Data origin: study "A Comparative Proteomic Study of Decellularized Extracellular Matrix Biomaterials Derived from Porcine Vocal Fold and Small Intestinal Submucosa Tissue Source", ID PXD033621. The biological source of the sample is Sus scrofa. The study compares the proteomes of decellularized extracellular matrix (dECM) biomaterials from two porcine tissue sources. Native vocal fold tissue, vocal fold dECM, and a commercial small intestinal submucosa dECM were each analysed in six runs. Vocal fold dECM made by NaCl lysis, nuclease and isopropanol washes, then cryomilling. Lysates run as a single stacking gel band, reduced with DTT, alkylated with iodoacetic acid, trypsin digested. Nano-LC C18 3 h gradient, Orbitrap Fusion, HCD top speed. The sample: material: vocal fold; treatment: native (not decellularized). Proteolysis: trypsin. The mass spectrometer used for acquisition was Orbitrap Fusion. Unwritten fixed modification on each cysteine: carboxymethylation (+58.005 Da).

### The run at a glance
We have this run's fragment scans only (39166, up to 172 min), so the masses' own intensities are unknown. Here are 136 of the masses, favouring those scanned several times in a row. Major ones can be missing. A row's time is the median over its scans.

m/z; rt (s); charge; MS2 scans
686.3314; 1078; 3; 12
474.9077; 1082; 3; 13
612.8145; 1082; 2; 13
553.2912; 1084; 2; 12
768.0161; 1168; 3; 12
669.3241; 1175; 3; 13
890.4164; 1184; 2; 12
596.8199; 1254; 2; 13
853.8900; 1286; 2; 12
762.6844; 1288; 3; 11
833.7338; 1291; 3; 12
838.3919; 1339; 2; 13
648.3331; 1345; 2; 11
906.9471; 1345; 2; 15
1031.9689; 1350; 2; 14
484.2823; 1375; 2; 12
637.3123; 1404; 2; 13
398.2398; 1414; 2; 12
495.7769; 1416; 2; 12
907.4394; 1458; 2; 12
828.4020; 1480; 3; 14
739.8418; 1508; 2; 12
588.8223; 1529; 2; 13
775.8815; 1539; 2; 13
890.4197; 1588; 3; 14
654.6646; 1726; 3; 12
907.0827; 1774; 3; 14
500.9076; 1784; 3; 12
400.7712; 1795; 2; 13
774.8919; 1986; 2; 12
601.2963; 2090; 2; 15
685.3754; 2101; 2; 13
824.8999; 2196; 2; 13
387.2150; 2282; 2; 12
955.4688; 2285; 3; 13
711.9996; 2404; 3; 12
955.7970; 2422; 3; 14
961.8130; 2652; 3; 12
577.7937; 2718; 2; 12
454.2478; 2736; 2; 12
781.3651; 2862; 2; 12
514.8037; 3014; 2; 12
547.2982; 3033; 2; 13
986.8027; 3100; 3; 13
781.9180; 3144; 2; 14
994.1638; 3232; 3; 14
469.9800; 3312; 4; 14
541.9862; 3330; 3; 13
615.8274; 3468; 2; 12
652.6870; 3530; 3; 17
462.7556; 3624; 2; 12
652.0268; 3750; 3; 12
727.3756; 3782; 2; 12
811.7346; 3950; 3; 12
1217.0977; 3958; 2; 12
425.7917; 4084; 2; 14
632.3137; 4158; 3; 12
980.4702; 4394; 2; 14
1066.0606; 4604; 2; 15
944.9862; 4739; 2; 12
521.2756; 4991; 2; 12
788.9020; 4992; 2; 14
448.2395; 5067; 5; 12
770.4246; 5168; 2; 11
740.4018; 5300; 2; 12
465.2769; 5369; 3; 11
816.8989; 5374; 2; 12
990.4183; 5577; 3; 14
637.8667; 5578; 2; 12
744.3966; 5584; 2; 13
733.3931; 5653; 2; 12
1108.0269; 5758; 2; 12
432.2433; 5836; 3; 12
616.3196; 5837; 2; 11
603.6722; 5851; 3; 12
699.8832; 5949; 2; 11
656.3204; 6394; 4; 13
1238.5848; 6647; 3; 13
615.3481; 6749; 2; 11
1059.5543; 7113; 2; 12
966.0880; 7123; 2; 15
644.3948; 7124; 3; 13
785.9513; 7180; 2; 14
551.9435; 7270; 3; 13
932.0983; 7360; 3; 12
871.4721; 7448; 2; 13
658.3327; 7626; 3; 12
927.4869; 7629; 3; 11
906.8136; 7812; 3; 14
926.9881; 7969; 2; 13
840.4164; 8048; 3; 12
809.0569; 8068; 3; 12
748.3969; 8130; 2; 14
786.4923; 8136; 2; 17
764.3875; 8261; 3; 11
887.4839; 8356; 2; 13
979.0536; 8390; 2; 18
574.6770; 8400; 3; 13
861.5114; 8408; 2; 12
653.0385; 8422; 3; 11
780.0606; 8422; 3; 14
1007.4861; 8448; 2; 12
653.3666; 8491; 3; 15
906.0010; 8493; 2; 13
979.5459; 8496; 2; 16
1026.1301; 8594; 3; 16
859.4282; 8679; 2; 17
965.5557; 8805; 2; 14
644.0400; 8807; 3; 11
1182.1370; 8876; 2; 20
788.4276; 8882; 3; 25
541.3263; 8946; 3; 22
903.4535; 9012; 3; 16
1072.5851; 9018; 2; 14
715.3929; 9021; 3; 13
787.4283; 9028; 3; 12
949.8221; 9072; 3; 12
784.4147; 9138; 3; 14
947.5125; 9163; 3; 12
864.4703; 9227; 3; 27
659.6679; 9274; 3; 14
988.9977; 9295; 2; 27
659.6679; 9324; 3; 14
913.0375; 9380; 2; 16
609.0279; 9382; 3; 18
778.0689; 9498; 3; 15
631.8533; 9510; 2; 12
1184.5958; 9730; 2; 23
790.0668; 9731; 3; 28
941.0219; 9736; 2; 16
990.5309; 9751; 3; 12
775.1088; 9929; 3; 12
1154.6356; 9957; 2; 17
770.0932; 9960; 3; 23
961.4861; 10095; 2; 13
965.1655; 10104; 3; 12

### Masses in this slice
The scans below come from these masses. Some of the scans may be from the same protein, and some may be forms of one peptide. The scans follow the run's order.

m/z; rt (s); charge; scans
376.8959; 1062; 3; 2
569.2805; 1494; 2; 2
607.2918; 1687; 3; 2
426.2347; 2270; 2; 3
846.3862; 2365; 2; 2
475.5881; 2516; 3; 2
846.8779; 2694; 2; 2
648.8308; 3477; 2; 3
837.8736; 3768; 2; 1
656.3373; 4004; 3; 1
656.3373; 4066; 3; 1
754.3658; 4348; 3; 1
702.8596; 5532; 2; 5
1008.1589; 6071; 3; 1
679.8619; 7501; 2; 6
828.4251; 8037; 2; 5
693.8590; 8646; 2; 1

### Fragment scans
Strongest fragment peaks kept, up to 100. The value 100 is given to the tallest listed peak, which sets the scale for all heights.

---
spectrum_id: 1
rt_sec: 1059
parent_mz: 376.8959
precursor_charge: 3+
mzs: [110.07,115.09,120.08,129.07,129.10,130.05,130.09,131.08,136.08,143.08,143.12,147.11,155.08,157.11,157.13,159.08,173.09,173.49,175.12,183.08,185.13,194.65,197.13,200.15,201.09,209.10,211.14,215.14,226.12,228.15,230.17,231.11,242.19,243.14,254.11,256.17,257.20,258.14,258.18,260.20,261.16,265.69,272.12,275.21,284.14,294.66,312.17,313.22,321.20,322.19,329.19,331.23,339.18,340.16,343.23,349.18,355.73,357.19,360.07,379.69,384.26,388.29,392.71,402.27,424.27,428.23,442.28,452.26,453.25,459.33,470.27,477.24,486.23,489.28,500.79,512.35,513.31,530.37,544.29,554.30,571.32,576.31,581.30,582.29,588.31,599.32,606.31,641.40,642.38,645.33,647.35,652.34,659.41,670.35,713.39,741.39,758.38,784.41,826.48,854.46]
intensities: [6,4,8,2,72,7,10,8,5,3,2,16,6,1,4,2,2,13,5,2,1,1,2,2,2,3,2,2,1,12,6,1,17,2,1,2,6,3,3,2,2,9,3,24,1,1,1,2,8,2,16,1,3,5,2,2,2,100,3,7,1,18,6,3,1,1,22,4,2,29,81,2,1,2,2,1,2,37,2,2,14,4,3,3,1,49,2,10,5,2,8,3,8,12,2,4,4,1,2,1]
Annotated peaks: y1 = 147.11; y2 = 275.21; y3 = 388.29; y3^2 = 194.65; y4 = 459.33; y4^2 = 230.17; y5 = 530.37; y5^2 = 265.69; y6 = 659.41; b2 = 228.15; b3 = 357.19; b4 = 470.27; b5 = 599.32; b6 = 670.35; b7 = 741.39; y1-H2O = 129.10; y1-NH3 = 130.09; y2-H2O = 257.20; y2-NH3 = 258.18; y6-H2O = 641.40; y6-NH3 = 642.38; y6-H2O^2 = 321.20; b3-H2O = 339.18; b3-NH3 = 340.16; b4-H2O = 452.26; b5-H2O = 581.30; b5-NH3 = 582.29; b6-H2O = 652.34; a2 = 200.15; a3 = 329.19; a4 = 442.28; a5 = 571.32; a7 = 713.39; internal AA-CO = 115.09; internal AA = 143.08; internal AL-CO = 157.13; internal AE-CO = 173.09; internal AE-H2O = 183.08; internal AL = 185.13; internal AE = 201.09; internal EL-CO = 215.14; internal LK = 242.19; internal EL = 243.14; internal EAA-H2O = 254.11; internal AAL = 256.17; internal EAA = 272.12; internal ALK = 313.22; internal AALK = 384.26
Interpretation: RAELEAALKK (0.99)
Protein: Keratin 8 (KRT4, A0A8D1ZQ85) (or a close relative)
Probably co-isolated: SALAHAVQSSR/3 at m/z 376.20, with b2 = 159.08; y1 = 175.12; y3 = 349.18; y4 = 477.24; y5 = 576.31; y6 = 647.35; y7 = 784.41

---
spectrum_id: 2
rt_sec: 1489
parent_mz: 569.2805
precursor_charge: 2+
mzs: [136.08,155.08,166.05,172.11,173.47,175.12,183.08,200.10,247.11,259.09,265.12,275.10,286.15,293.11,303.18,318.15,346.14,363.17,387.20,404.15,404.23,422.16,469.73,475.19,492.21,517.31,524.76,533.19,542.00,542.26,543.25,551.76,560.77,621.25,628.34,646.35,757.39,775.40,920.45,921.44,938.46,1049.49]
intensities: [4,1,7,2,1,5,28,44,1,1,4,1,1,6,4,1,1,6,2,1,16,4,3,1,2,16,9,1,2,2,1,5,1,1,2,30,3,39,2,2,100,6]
Annotated peaks: y1 = 175.12; y2 = 303.18; y3 = 404.23; y4 = 517.31; y5 = 646.35; y6 = 775.40; y7 = 938.46; y7^2 = 469.73; b2 = 200.10; b3 = 363.17; b4 = 492.21; b5 = 621.25; y2-NH3 = 286.15; y3-NH3 = 387.20; y5-H2O = 628.34; y6-H2O = 757.39; y7-H2O = 920.45; y7-NH3 = 921.44; y8-NH3 = 1049.49; y8-H2O^2 = 524.76; b2-NH3 = 183.08; b3-NH3 = 346.14; b4-NH3 = 475.19; a2 = 172.11; precursor-NH3^2 = 560.77; internal EE = 259.09; internal YE-CO = 265.12; internal YE-H2O = 275.10; internal YE = 293.11; internal YEE-H2O = 404.15; internal YEE = 422.16; imm(Y) = 136.08
Interpretation: AQYEEITQR (0.99)
Protein: Keratin 8 (KRT4, A0A8D1ZQ85) (or a close relative)

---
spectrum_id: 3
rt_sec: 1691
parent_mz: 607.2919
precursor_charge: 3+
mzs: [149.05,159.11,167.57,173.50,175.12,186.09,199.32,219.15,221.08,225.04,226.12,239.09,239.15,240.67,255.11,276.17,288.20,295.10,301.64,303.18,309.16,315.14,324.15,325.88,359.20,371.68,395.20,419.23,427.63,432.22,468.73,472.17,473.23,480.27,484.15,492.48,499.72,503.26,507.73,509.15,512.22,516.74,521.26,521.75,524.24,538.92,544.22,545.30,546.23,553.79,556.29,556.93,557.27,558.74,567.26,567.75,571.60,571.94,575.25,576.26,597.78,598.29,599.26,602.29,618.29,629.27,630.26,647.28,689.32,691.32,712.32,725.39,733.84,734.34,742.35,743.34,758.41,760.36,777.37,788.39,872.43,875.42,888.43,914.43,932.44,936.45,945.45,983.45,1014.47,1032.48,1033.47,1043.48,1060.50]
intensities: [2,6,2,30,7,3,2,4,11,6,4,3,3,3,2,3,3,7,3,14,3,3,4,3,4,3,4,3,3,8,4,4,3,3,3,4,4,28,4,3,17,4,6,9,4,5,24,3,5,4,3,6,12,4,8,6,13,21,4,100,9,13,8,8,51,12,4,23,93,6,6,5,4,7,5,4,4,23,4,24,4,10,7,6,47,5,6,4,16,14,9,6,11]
Annotated peaks: y1 = 175.12; y2 = 303.18; y3 = 432.22; y4 = 503.26; y5 = 618.29; y6 = 689.32; y7 = 788.39; y8 = 875.42; y9 = 932.44; y10 = 1060.50; b4 = 546.23; b5 = 647.28; b5^2 = 324.15; b6 = 760.36; b7 = 888.43; b8 = 945.45; b8^2 = 473.23; b9 = 1032.48; b9^2 = 516.74; y9-H2O = 914.43; y10-NH3 = 1043.48; y10-H2O^2 = 521.75; b2-H2O = 239.15; b5-H2O = 629.27; b5-NH3 = 630.26; b5-H2O^2 = 315.14; b6-H2O = 742.35; b6-NH3 = 743.34; b6-H2O^2 = 371.68; b9-H2O = 1014.47; internal QG = 186.09
Interpretation: KQCQTLQGSVADAEQR (0.99)
Protein: Keratin 8 (KRT4, A0A8D1ZQ85) (or a close relative)

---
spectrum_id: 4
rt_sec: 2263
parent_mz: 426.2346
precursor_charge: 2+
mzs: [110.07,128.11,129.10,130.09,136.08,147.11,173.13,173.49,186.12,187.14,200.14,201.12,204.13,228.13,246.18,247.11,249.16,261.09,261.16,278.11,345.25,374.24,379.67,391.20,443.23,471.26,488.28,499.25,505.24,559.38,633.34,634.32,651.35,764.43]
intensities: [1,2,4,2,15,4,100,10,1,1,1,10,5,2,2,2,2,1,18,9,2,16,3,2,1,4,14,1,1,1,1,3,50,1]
Annotated peaks: y1 = 147.11; y2 = 204.13; y3 = 261.16; y4 = 374.24; y5 = 488.28; y6 = 651.35; y7 = 764.43; b2 = 201.12; y1-H2O = 129.10; y1-NH3 = 130.09; y2-H2O = 186.12; y5-NH3 = 471.26; y6-NH3 = 634.32; a2 = 173.13; internal NL-CO = 200.14; internal NL = 228.13; internal YN = 278.11; internal LYN = 391.20; imm(Y) = 136.08
Interpretation: SLYNLGGK (0.99)
Protein: Keratin 8 (KRT4, A0A8D1ZQ85) (or a close relative)

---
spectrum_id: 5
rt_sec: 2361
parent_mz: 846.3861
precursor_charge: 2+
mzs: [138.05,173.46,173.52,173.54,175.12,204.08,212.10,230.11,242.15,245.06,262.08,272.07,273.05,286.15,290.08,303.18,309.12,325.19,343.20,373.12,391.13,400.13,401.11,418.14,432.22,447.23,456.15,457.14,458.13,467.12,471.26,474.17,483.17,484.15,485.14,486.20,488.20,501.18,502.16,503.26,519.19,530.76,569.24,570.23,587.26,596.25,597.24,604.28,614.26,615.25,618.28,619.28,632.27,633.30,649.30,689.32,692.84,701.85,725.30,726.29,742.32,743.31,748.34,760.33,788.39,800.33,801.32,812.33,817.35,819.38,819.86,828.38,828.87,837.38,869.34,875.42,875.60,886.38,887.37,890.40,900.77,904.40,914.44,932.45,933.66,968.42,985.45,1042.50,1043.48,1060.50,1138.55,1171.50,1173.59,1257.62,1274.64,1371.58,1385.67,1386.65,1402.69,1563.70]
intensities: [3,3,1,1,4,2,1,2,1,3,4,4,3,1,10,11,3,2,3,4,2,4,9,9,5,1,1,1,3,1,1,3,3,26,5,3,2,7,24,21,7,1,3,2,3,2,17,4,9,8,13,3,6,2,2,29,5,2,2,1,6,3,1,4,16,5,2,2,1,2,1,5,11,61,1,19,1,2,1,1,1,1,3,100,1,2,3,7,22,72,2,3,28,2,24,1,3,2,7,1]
Against scan 3, the neutral mass is about 128.10 Da lighter. Recurring here: scan 3's y3, y4, y5, y6, y7, y8, y9 and y10. Moved by the same mass: that scan's b4 to 418.14 (b3 here), b5 to 519.19 (b4 here), b6 to 632.27 (b5 here), b7 to 760.33 (b6 here), b8 to 817.35 (b7 here).
Annotated peaks: y1 = 175.12; y2 = 303.18; y3 = 432.22; y4 = 503.26; y5 = 618.28; y6 = 689.32; y7 = 788.39; y8 = 875.42; y9 = 932.45; y10 = 1060.50; y10^2 = 530.76; y11 = 1173.59; y12 = 1274.64; y13 = 1402.69; y13^2 = 701.85; y14 = 1563.70; b2 = 290.08; b3 = 418.14; b4 = 519.19; b5 = 632.27; b6 = 760.33; b7 = 817.35; y2-NH3 = 286.15; y9-H2O = 914.44; y10-H2O = 1042.50; y10-NH3 = 1043.48; y12-NH3 = 1257.62; y13-NH3 = 1385.67; y13-H2O^2 = 692.84; b2-H2O = 272.07; b2-NH3 = 273.05; b3-H2O = 400.13; b3-NH3 = 401.11; b4-H2O = 501.18; b4-NH3 = 502.16; b5-H2O = 614.26; b5-NH3 = 615.25; b6-H2O = 742.32; b7-NH3 = 800.33; b8-H2O = 886.38; b8-NH3 = 887.37; b9-H2O = 985.45; b11-H2O = 1171.50; b13-H2O = 1371.58; a2 = 262.08; a5 = 604.28; precursor-H2O^2 = 837.38; internal QT-H2O = 212.10; internal QT = 230.11; internal LQ = 242.15; internal QTL-H2O = 325.19; internal QTL = 343.20; internal CQT-H2O = 373.12; internal CQT = 391.13; internal QTLQ = 471.26
Interpretation: QCQTLQGSVADAEQR (0.99)
Protein: Keratin 8 (KRT4, A0A8D1ZQ85) (or a close relative)

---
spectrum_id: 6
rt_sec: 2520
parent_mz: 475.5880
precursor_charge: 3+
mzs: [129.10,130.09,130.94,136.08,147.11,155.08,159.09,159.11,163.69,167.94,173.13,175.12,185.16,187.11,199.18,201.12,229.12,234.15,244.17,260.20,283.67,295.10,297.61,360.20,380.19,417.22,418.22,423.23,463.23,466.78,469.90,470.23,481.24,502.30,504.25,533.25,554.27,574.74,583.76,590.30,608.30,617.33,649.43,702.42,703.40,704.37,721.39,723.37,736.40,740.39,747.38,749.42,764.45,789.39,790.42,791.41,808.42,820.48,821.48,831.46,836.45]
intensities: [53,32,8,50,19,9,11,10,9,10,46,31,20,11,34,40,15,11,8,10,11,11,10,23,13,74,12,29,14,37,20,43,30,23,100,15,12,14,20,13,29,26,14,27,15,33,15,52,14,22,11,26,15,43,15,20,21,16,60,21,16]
Annotated peaks: y1 = 175.12; y4 = 360.20; y5 = 417.22; y6 = 504.25; y7 = 617.33; y8 = 704.37; b6 = 608.30; b7 = 721.39; b8 = 808.42; b6-H2O = 590.30; b8-H2O = 790.42
Interpretation: KSAFSSISLSGGAGR (0.99)
Protein: Keratin 8 (KRT4, A0A8D1ZQ85) (or a close relative)

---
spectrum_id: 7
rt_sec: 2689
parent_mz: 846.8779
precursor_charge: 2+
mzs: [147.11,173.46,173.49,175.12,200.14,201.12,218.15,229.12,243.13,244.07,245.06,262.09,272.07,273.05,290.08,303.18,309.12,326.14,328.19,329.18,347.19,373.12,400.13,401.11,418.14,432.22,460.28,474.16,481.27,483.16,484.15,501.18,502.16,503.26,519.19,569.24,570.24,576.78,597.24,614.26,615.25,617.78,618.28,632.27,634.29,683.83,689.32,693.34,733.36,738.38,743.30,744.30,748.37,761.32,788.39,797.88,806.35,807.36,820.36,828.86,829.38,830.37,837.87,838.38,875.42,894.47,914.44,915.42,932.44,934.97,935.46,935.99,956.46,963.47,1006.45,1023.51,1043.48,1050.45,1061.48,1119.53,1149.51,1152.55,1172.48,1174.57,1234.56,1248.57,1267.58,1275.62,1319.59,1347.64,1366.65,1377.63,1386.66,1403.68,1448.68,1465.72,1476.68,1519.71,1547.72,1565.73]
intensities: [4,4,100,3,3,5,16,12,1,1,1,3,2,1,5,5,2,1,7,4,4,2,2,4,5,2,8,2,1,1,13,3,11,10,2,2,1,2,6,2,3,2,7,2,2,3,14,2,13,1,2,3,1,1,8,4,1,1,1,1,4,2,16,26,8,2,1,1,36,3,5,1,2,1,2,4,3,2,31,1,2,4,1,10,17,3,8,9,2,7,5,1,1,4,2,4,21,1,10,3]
Annotated peaks: y1 = 175.12; y2 = 303.18; y3 = 432.22; y4 = 503.26; y5 = 618.28; y6 = 689.32; y7 = 788.39; y8 = 875.42; y9 = 932.44; y10 = 1061.48; y11 = 1174.57; y12 = 1275.62; y13 = 1403.68; b2 = 290.08; b3 = 418.14; b4 = 519.19; b5 = 632.27; b6 = 761.32; y9-H2O = 914.44; y9-NH3 = 915.42; y10-H2O = 1043.48; y13-NH3 = 1386.66; y13-H2O^2 = 693.34; b2-H2O = 272.07; b2-NH3 = 273.05; b3-H2O = 400.13; b3-NH3 = 401.11; b4-H2O = 501.18; b4-NH3 = 502.16; b5-H2O = 614.26; b5-NH3 = 615.25; b6-H2O = 743.30; b11-H2O = 1172.48; a2 = 262.09; precursor-H2O^2 = 837.87; internal LE = 243.13; precursor-H2O^2+i = 838.38
Interpretation: QCQTLEGSVADAEQR (0.99)
Protein: Keratin 8 (KRT4, A0A8D1ZQ85) (or a close relative)
Probably co-isolated: VEVVDEERYDIEAK/2 at m/z 847.42, with y1 = 147.11; y2 = 218.15; b2 = 229.12; b3 = 328.19; y3 = 347.19; y4 = 460.28; y7 = 894.47; b8 = 956.46; y8 = 1023.51; b9 = 1119.53; y9 = 1152.55; b10 = 1234.56; y10 = 1267.58; b11 = 1347.64; y11 = 1366.65; y12 = 1465.72; b12 = 1476.68; b13 = 1547.72

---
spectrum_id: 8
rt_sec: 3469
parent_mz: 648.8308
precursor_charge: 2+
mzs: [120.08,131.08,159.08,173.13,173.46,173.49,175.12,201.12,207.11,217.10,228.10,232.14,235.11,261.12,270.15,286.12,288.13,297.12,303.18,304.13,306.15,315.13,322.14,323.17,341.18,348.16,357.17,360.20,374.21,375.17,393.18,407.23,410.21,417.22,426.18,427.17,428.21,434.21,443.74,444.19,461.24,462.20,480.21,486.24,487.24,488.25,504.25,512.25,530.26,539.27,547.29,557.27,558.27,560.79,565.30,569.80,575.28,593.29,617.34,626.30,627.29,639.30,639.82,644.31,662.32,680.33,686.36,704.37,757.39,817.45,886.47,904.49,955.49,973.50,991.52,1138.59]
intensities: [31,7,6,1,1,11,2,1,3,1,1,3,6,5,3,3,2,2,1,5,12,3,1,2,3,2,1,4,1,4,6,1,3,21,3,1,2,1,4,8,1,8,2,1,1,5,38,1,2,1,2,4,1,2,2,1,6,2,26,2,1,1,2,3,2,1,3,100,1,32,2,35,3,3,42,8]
Relative to scan 6, the neutral mass is about 128.10 Da lighter. Shared peaks include that scan's y1, y4, y5, y6, y7 and y8. Moved by the same mass: that scan's b6 to 480.21 (b5 here), b7 to 593.29 (b6 here), b8 to 680.33 (b7 here).
Annotated peaks: y1 = 175.12; y2 = 232.14; y3 = 303.18; y4 = 360.20; y5 = 417.22; y6 = 504.25; y7 = 617.34; y8 = 704.37; y9 = 817.45; y10 = 904.49; y11 = 991.52; y12 = 1138.59; y12^2 = 569.80; b2 = 159.08; b3 = 306.15; b4 = 393.18; b5 = 480.21; b6 = 593.29; b7 = 680.33; y6-H2O = 486.24; y8-H2O = 686.36; y10-H2O = 886.47; y10-H2O^2 = 443.74; y11-H2O = 973.50; y12-H2O^2 = 560.79; b3-H2O = 288.13; b4-H2O = 375.17; b5-H2O = 462.20; b6-H2O = 575.28; b7-H2O = 662.32; a2 = 131.08; a6 = 565.30; internal SI-CO = 173.13; internal SI = 201.12; internal FS-CO = 207.11; internal FS-H2O = 217.10; internal FS = 235.11; internal FSS-H2O = 304.13; internal FSS = 322.14; imm(F) = 120.08
Interpretation: SAFSSISLSGGAGR (0.99)
Protein: Keratin 8 (KRT4, A0A8D1ZQ85) (or a close relative)

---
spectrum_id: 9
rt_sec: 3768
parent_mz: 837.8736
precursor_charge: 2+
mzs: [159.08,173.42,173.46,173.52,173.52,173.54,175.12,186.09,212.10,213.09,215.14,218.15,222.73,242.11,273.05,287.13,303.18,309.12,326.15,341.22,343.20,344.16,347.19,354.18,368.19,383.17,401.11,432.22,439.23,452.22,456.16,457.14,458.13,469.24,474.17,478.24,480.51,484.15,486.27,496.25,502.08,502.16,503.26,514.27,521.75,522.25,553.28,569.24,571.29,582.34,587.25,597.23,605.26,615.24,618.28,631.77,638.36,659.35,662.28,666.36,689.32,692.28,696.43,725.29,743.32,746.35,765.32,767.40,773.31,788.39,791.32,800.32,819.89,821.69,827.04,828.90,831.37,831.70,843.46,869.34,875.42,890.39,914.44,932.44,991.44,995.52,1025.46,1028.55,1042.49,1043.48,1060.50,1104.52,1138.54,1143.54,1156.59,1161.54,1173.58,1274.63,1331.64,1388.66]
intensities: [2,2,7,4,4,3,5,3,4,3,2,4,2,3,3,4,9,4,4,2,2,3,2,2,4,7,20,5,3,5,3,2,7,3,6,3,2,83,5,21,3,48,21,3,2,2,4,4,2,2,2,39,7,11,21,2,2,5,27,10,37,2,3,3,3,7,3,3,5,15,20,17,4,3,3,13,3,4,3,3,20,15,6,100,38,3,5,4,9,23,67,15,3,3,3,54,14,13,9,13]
Relative to scan 5, the neutral mass is about 17.03 Da lighter. The peaks in common include scan 5's y5, y6, y7, y8, y9, y10, y11 and y12. Shifted by that mass: scan 5's b2 to 273.05, b3 to 401.11, b4 to 502.16, b5 to 615.24, b7 to 800.32.
Annotated peaks: y1 = 175.12; y2 = 303.18; y3 = 432.22; y4 = 503.26; y5 = 618.28; y6 = 689.32; y7 = 788.39; y8 = 875.42; y9 = 932.44; y10 = 1060.50; y11 = 1173.58; y12 = 1274.63; b2 = 273.05; b3 = 401.11; b4 = 502.16; b5 = 615.24; b7 = 800.32; y10-H2O = 1042.49; y10-NH3 = 1043.48; y10-H2O^2 = 521.75; b4-H2O = 484.15; b5-H2O = 597.23; b6-H2O = 725.29; a4 = 474.17; a5 = 587.25; internal TL = 215.14; internal QTL = 343.20; y10-H2O^2+i = 522.25
Interpretation: [Gln->pyro-Glu]-QCQTLQGSVADAEQR (0.99)
Protein: Keratin 8 (KRT4, A0A8D1ZQ85) (or a close relative)
Probably co-isolated: GAGTGGLGLTVEGPCEAK/2 at m/z 837.90, with b3 = 186.09; y2 = 218.15; b4 = 287.13; b5 = 344.16; y3 = 347.19; y5 = 605.26; y6 = 662.28; y7 = 791.32; y8 = 890.39; y9 = 991.44; y10 = 1104.52; y11 = 1161.54; y13 = 1331.64; y14 = 1388.66

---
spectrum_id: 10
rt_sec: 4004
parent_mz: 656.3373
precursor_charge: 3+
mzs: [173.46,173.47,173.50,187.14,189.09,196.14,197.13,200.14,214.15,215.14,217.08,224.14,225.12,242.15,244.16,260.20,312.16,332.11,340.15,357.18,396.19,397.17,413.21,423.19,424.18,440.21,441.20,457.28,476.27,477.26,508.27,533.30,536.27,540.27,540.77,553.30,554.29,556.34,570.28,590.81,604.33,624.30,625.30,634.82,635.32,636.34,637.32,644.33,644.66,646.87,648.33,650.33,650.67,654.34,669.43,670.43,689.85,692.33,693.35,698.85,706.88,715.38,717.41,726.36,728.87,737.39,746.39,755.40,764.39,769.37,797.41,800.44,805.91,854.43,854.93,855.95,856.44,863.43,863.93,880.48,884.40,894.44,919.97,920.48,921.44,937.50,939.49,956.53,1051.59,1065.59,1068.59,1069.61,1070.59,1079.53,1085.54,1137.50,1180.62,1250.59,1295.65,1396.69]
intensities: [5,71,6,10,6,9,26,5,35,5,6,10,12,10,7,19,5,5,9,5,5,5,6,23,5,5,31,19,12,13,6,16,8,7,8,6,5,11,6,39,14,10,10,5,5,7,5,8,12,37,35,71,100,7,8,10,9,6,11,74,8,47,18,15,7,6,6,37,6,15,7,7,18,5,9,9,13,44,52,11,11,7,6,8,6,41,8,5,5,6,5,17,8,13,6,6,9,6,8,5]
Annotated peaks: y2 = 260.20; y4 = 476.27; y5 = 604.33; y6 = 717.41; y7 = 880.48; y8 = 937.50; y9 = 1065.59; y9^2 = 533.30; y10 = 1180.62; y10^2 = 590.81; y11 = 1295.65; y11^2 = 648.33; y12 = 1396.69; y12^2 = 698.85; y13^2 = 755.40; y14^2 = 805.91; y15^2 = 863.43; y16^2 = 919.97; b2 = 242.15; b3 = 357.18; b11 = 1250.59; y8-NH3 = 920.48; y12-H2O^2 = 689.85; y13-H2O^2 = 746.39; y14-NH3^2 = 797.41; y15-H2O^2 = 854.43; b2-H2O = 224.14; b2-NH3 = 225.12; b3-NH3 = 340.15; b4-H2O = 440.21; b4-NH3 = 441.20; b5-H2O = 553.30; b5-NH3 = 554.29; b6-H2O = 654.34; b7-H2O = 769.37; b8-H2O = 884.40; a2 = 214.15; precursor-H2O^3 = 650.33; precursor-NH3^3 = 650.67; internal TL-CO = 187.14; internal DT-CO = 189.09; internal TL-H2O = 197.13; internal TL = 215.14; internal DT = 217.08; internal TN[Deamidated]D = 332.11; y15-H2O^2+i = 854.93; y15^2+i = 863.93
Interpretation: QLDTLTN[Deamidated]DKGYLQSELK (0.99)
Protein: Keratin 8 (KRT4, A0A8D1ZQ85) (or a close relative)

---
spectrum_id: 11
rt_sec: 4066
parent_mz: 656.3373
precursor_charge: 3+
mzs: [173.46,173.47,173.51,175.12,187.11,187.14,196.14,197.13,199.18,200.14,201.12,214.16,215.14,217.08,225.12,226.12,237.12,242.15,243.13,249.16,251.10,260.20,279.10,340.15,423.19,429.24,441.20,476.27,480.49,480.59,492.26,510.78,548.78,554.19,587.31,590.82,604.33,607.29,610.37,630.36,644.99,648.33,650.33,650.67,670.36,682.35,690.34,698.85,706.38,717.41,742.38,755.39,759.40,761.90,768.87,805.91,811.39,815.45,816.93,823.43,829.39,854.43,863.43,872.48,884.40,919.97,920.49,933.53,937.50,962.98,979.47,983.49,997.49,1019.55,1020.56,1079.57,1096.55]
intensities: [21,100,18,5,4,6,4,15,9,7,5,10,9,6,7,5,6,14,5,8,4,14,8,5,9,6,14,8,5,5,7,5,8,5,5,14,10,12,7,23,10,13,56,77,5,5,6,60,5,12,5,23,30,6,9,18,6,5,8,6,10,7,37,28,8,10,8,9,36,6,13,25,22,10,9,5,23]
Same precursor as scan 10. Shared peaks include scan 10's y8, y10^2, y11^2, y12^2, y13^2, y14^2, y15^2 and y16^2.
Annotated peaks: y2 = 260.20; y4 = 476.27; y5 = 604.33; y6 = 717.41; y8 = 937.50; y10^2 = 590.82; y11^2 = 648.33; y12^2 = 698.85; y13^2 = 755.39; y14^2 = 805.91; y15^2 = 863.43; y16^2 = 919.97; b2 = 242.15; y5-NH3 = 587.31; y12-NH3^2 = 690.34; y15-H2O^2 = 854.43; b2-NH3 = 225.12; b3-NH3 = 340.15; b4-NH3 = 441.20; b8-H2O = 884.40; a2 = 214.16; precursor-H2O^3 = 650.33; precursor-NH3^3 = 650.67; internal TL-CO = 187.14; internal TL-H2O = 197.13; internal TL = 215.14; internal DT = 217.08; internal EL = 243.13
Interpretation: QLDTLTN[Deamidated]DKGYLQSELK (0.99)
Protein: Keratin 8 (KRT4, A0A8D1ZQ85) (or a close relative)

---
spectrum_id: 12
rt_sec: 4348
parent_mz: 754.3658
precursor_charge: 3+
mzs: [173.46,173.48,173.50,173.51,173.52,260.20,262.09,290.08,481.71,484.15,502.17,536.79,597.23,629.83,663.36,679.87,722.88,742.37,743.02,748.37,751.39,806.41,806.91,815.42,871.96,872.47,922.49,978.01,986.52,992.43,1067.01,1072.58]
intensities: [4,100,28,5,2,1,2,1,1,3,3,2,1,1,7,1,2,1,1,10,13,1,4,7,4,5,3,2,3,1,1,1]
Relative to scan 5, this peptide measures about 569.32 Da heavier. Shared peaks include scan 5's b2. Moved by the same mass, divided by the ion's charge: that scan's y4 to 1072.58 (y10 here), y10^2 to 815.42 (y16^2 here), y13^2 to 986.52 (y19^2 here).
Annotated peaks: y2 = 260.20; y10 = 1072.58; y10^2 = 536.79; y12^2 = 629.83; y14^2 = 722.88; y15^2 = 751.39; y16^2 = 815.42; y17^2 = 871.96; y18^2 = 922.49; y19^2 = 986.52; y20^2 = 1067.01; b2 = 290.08; y16-H2O^2 = 806.41; y16-NH3^2 = 806.91; y19-NH3^2 = 978.01; b4-NH3 = 502.17; a2 = 262.09; precursor-H2O^3 = 748.37; y17^2+i = 872.47
Interpretation: QCQTLQGSVADAEQRGEAALK (0.99)
Protein: Keratin 8 (KRT4, A0A8D1ZQ85) (or a close relative)

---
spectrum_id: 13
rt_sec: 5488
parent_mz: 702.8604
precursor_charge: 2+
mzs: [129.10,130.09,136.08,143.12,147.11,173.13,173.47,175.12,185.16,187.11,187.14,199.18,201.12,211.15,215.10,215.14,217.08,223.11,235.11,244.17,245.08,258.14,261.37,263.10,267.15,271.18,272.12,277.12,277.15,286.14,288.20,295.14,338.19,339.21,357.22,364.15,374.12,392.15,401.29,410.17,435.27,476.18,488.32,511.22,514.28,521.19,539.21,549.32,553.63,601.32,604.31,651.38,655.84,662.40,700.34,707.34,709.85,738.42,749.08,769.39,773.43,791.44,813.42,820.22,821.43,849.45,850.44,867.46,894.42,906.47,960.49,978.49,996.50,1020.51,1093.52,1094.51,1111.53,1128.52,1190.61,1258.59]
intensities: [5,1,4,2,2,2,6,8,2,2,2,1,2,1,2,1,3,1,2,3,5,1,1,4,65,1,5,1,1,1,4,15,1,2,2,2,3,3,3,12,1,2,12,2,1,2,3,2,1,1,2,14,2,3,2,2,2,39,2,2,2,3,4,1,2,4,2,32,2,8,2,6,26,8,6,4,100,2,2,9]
Annotated peaks: y1 = 175.12; y2 = 288.20; y3 = 435.27; y4 = 549.32; y5 = 662.40; y6 = 791.44; y7 = 906.47; y8 = 1020.51; y10 = 1190.61; b2 = 215.10; b3 = 272.12; y2-NH3 = 271.18; y6-H2O = 773.43; a2 = 187.11
Interpretation: VDGLNDEINFLR (0.90)
Protein: Keratin 8 (KRT4, A0A8D1ZQ85) (or a close relative)

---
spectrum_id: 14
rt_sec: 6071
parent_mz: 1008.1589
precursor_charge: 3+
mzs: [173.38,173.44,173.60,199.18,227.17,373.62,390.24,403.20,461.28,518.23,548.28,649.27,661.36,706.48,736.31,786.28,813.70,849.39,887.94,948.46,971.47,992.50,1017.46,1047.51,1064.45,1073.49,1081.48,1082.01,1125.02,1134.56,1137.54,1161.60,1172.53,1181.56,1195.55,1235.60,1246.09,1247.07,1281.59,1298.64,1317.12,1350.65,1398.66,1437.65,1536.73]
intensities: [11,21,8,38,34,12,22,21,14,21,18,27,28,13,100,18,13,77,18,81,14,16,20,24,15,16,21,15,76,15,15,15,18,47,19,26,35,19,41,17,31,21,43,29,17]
Annotated peaks: y3 = 403.20; y4 = 518.23; y5 = 649.27; y6 = 736.31; y7 = 849.39; y8 = 948.46; y9 = 1047.51; y10 = 1134.56; y11 = 1235.60; y12 = 1350.65; y13 = 1437.65; y14 = 1536.73; y18^2 = 1017.46; y20^2 = 1125.02; y21^2 = 1181.56; y22^2 = 1246.09; y23^2 = 1281.59; y24^2 = 1317.12; y25^2 = 1398.66; b2 = 227.17; b3 = 390.24; b4 = 461.28; b6 = 661.36; a2 = 199.18
Interpretation: ILYAAELSQMQTHVSDTSVVLSMDNNR (0.99)
Protein: Keratin 8 (KRT4, A0A8D1ZQ85) (or a close relative)

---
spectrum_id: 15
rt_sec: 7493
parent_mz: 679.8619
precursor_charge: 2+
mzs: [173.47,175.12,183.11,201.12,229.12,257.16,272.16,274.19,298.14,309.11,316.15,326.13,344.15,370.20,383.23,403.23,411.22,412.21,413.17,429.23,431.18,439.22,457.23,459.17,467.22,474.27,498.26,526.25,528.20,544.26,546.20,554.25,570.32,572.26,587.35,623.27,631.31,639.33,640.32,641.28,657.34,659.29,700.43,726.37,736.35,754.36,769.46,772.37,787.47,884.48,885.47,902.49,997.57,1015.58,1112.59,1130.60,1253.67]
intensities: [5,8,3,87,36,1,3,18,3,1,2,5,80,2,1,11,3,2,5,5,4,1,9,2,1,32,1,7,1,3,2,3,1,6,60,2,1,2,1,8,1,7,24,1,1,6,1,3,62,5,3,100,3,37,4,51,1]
Annotated peaks: y1 = 175.12; y2 = 274.19; y3 = 403.23; y4 = 474.27; y5 = 587.35; y6 = 700.43; y7 = 787.47; y8 = 902.49; y9 = 1015.58; y10 = 1130.60; b2 = 229.12; b3 = 344.15; b4 = 457.23; b5 = 572.26; b6 = 659.29; b7 = 772.37; y2-NH3 = 257.16; y5-NH3 = 570.32; y7-H2O = 769.46; y8-H2O = 884.48; y9-H2O = 997.57; y10-H2O = 1112.59; b3-H2O = 326.13; b4-H2O = 439.22; b5-H2O = 554.25; b6-H2O = 641.28; b7-H2O = 754.36; a2 = 201.12; a3 = 316.15; a4 = 429.23; a5 = 544.26; internal DLDS = 431.18
Interpretation: DLDLDSIIAEVR (0.99)
Protein: Keratin 8 (KRT4, A0A8D1ZQ85) (or a close relative)

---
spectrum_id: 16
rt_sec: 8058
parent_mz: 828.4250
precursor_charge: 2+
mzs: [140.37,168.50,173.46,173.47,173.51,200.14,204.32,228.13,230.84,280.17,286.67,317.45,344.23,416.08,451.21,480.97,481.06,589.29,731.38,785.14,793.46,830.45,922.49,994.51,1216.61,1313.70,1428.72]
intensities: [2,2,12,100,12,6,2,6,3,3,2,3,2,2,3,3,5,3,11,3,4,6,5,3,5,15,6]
Annotated peaks: y7 = 793.46; y8 = 922.49; y11 = 1313.70; y12 = 1428.72; b2 = 228.13; a2 = 200.14
Interpretation: NLDPFFEAYISALR (0.90)
Protein: Keratin 8 (KRT4, A0A8D1ZQ85) (or a close relative)

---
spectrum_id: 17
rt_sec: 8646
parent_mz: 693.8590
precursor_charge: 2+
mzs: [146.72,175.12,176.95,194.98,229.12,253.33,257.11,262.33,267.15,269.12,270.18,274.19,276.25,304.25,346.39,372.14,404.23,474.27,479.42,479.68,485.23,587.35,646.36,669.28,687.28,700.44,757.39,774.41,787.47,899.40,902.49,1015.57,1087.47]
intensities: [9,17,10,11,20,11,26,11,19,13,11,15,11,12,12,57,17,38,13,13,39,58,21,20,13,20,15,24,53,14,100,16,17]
Compared with scan 15, the neutral mass is about 27.99 Da heavier. The peaks in common include that scan's y1, y2, y4, y5, y6, y7, y8 and y9. Shifted by that mass: scan 15's b2 to 257.11, b3 to 372.14, b4 to 485.23, b6 to 687.28.
Annotated peaks: y1 = 175.12; y2 = 274.19; y4 = 474.27; y5 = 587.35; y6 = 700.44; y7 = 787.47; y8 = 902.49; y9 = 1015.57; b2 = 257.11; b3 = 372.14; b4 = 485.23; b6 = 687.28; b6-H2O = 669.28; a2 = 229.12
Interpretation: [Formyl]-DLDLDSIIAEVR (0.90)
Protein: Keratin 8 (KRT4, A0A8D1ZQ85) (or a close relative)

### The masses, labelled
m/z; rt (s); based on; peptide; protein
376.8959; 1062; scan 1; RAELEAALKK; KRT4 (or a close relative)
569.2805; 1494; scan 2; AQYEEITQR; KRT4 (or a close relative)
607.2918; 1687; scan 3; KQCQTLQGSVADAEQR; KRT4 (or a close relative)
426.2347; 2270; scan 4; SLYNLGGK; KRT4 (or a close relative)
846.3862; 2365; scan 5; QCQTLQGSVADAEQR; KRT4 (or a close relative)
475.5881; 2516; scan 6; KSAFSSISLSGGAGR; KRT4 (or a close relative)
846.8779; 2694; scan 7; QCQTLEGSVADAEQR; KRT4 (or a close relative)
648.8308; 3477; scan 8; SAFSSISLSGGAGR; KRT4 (or a close relative)
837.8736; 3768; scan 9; [Gln->pyro-Glu]-QCQTLQGSVADAEQR; KRT4 (or a close relative)
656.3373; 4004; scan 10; QLDTLTN[Deamidated]DKGYLQSELK; KRT4 (or a close relative)
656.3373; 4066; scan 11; QLDTLTN[Deamidated]DKGYLQSELK; KRT4 (or a close relative)
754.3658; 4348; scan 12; QCQTLQGSVADAEQRGEAALK; KRT4 (or a close relative)
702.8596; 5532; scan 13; VDGLNDEINFLR; KRT4 (or a close relative)
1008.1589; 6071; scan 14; ILYAAELSQMQTHVSDTSVVLSMDNNR; KRT4 (or a close relative)
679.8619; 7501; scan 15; DLDLDSIIAEVR; KRT4 (or a close relative)
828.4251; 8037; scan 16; NLDPFFEAYISALR; KRT4 (or a close relative)
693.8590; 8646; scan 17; [Formyl]-DLDLDSIIAEVR; KRT4 (or a close relative)

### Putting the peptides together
- Scans 1, 2, 3, 4, 5, 6, 7, 8, 9, 10, 11, 12, 13, 14, 15, 16 and 17: 14 peptides of Keratin 8 (KRT4, A0A8D1ZQ85). These scans cover residues 27-41, 51-58, 192-205, 207-223, 271-330, 383-404 and 410-419 of its 535 residues. 1 of the peptides could also come from a close relative.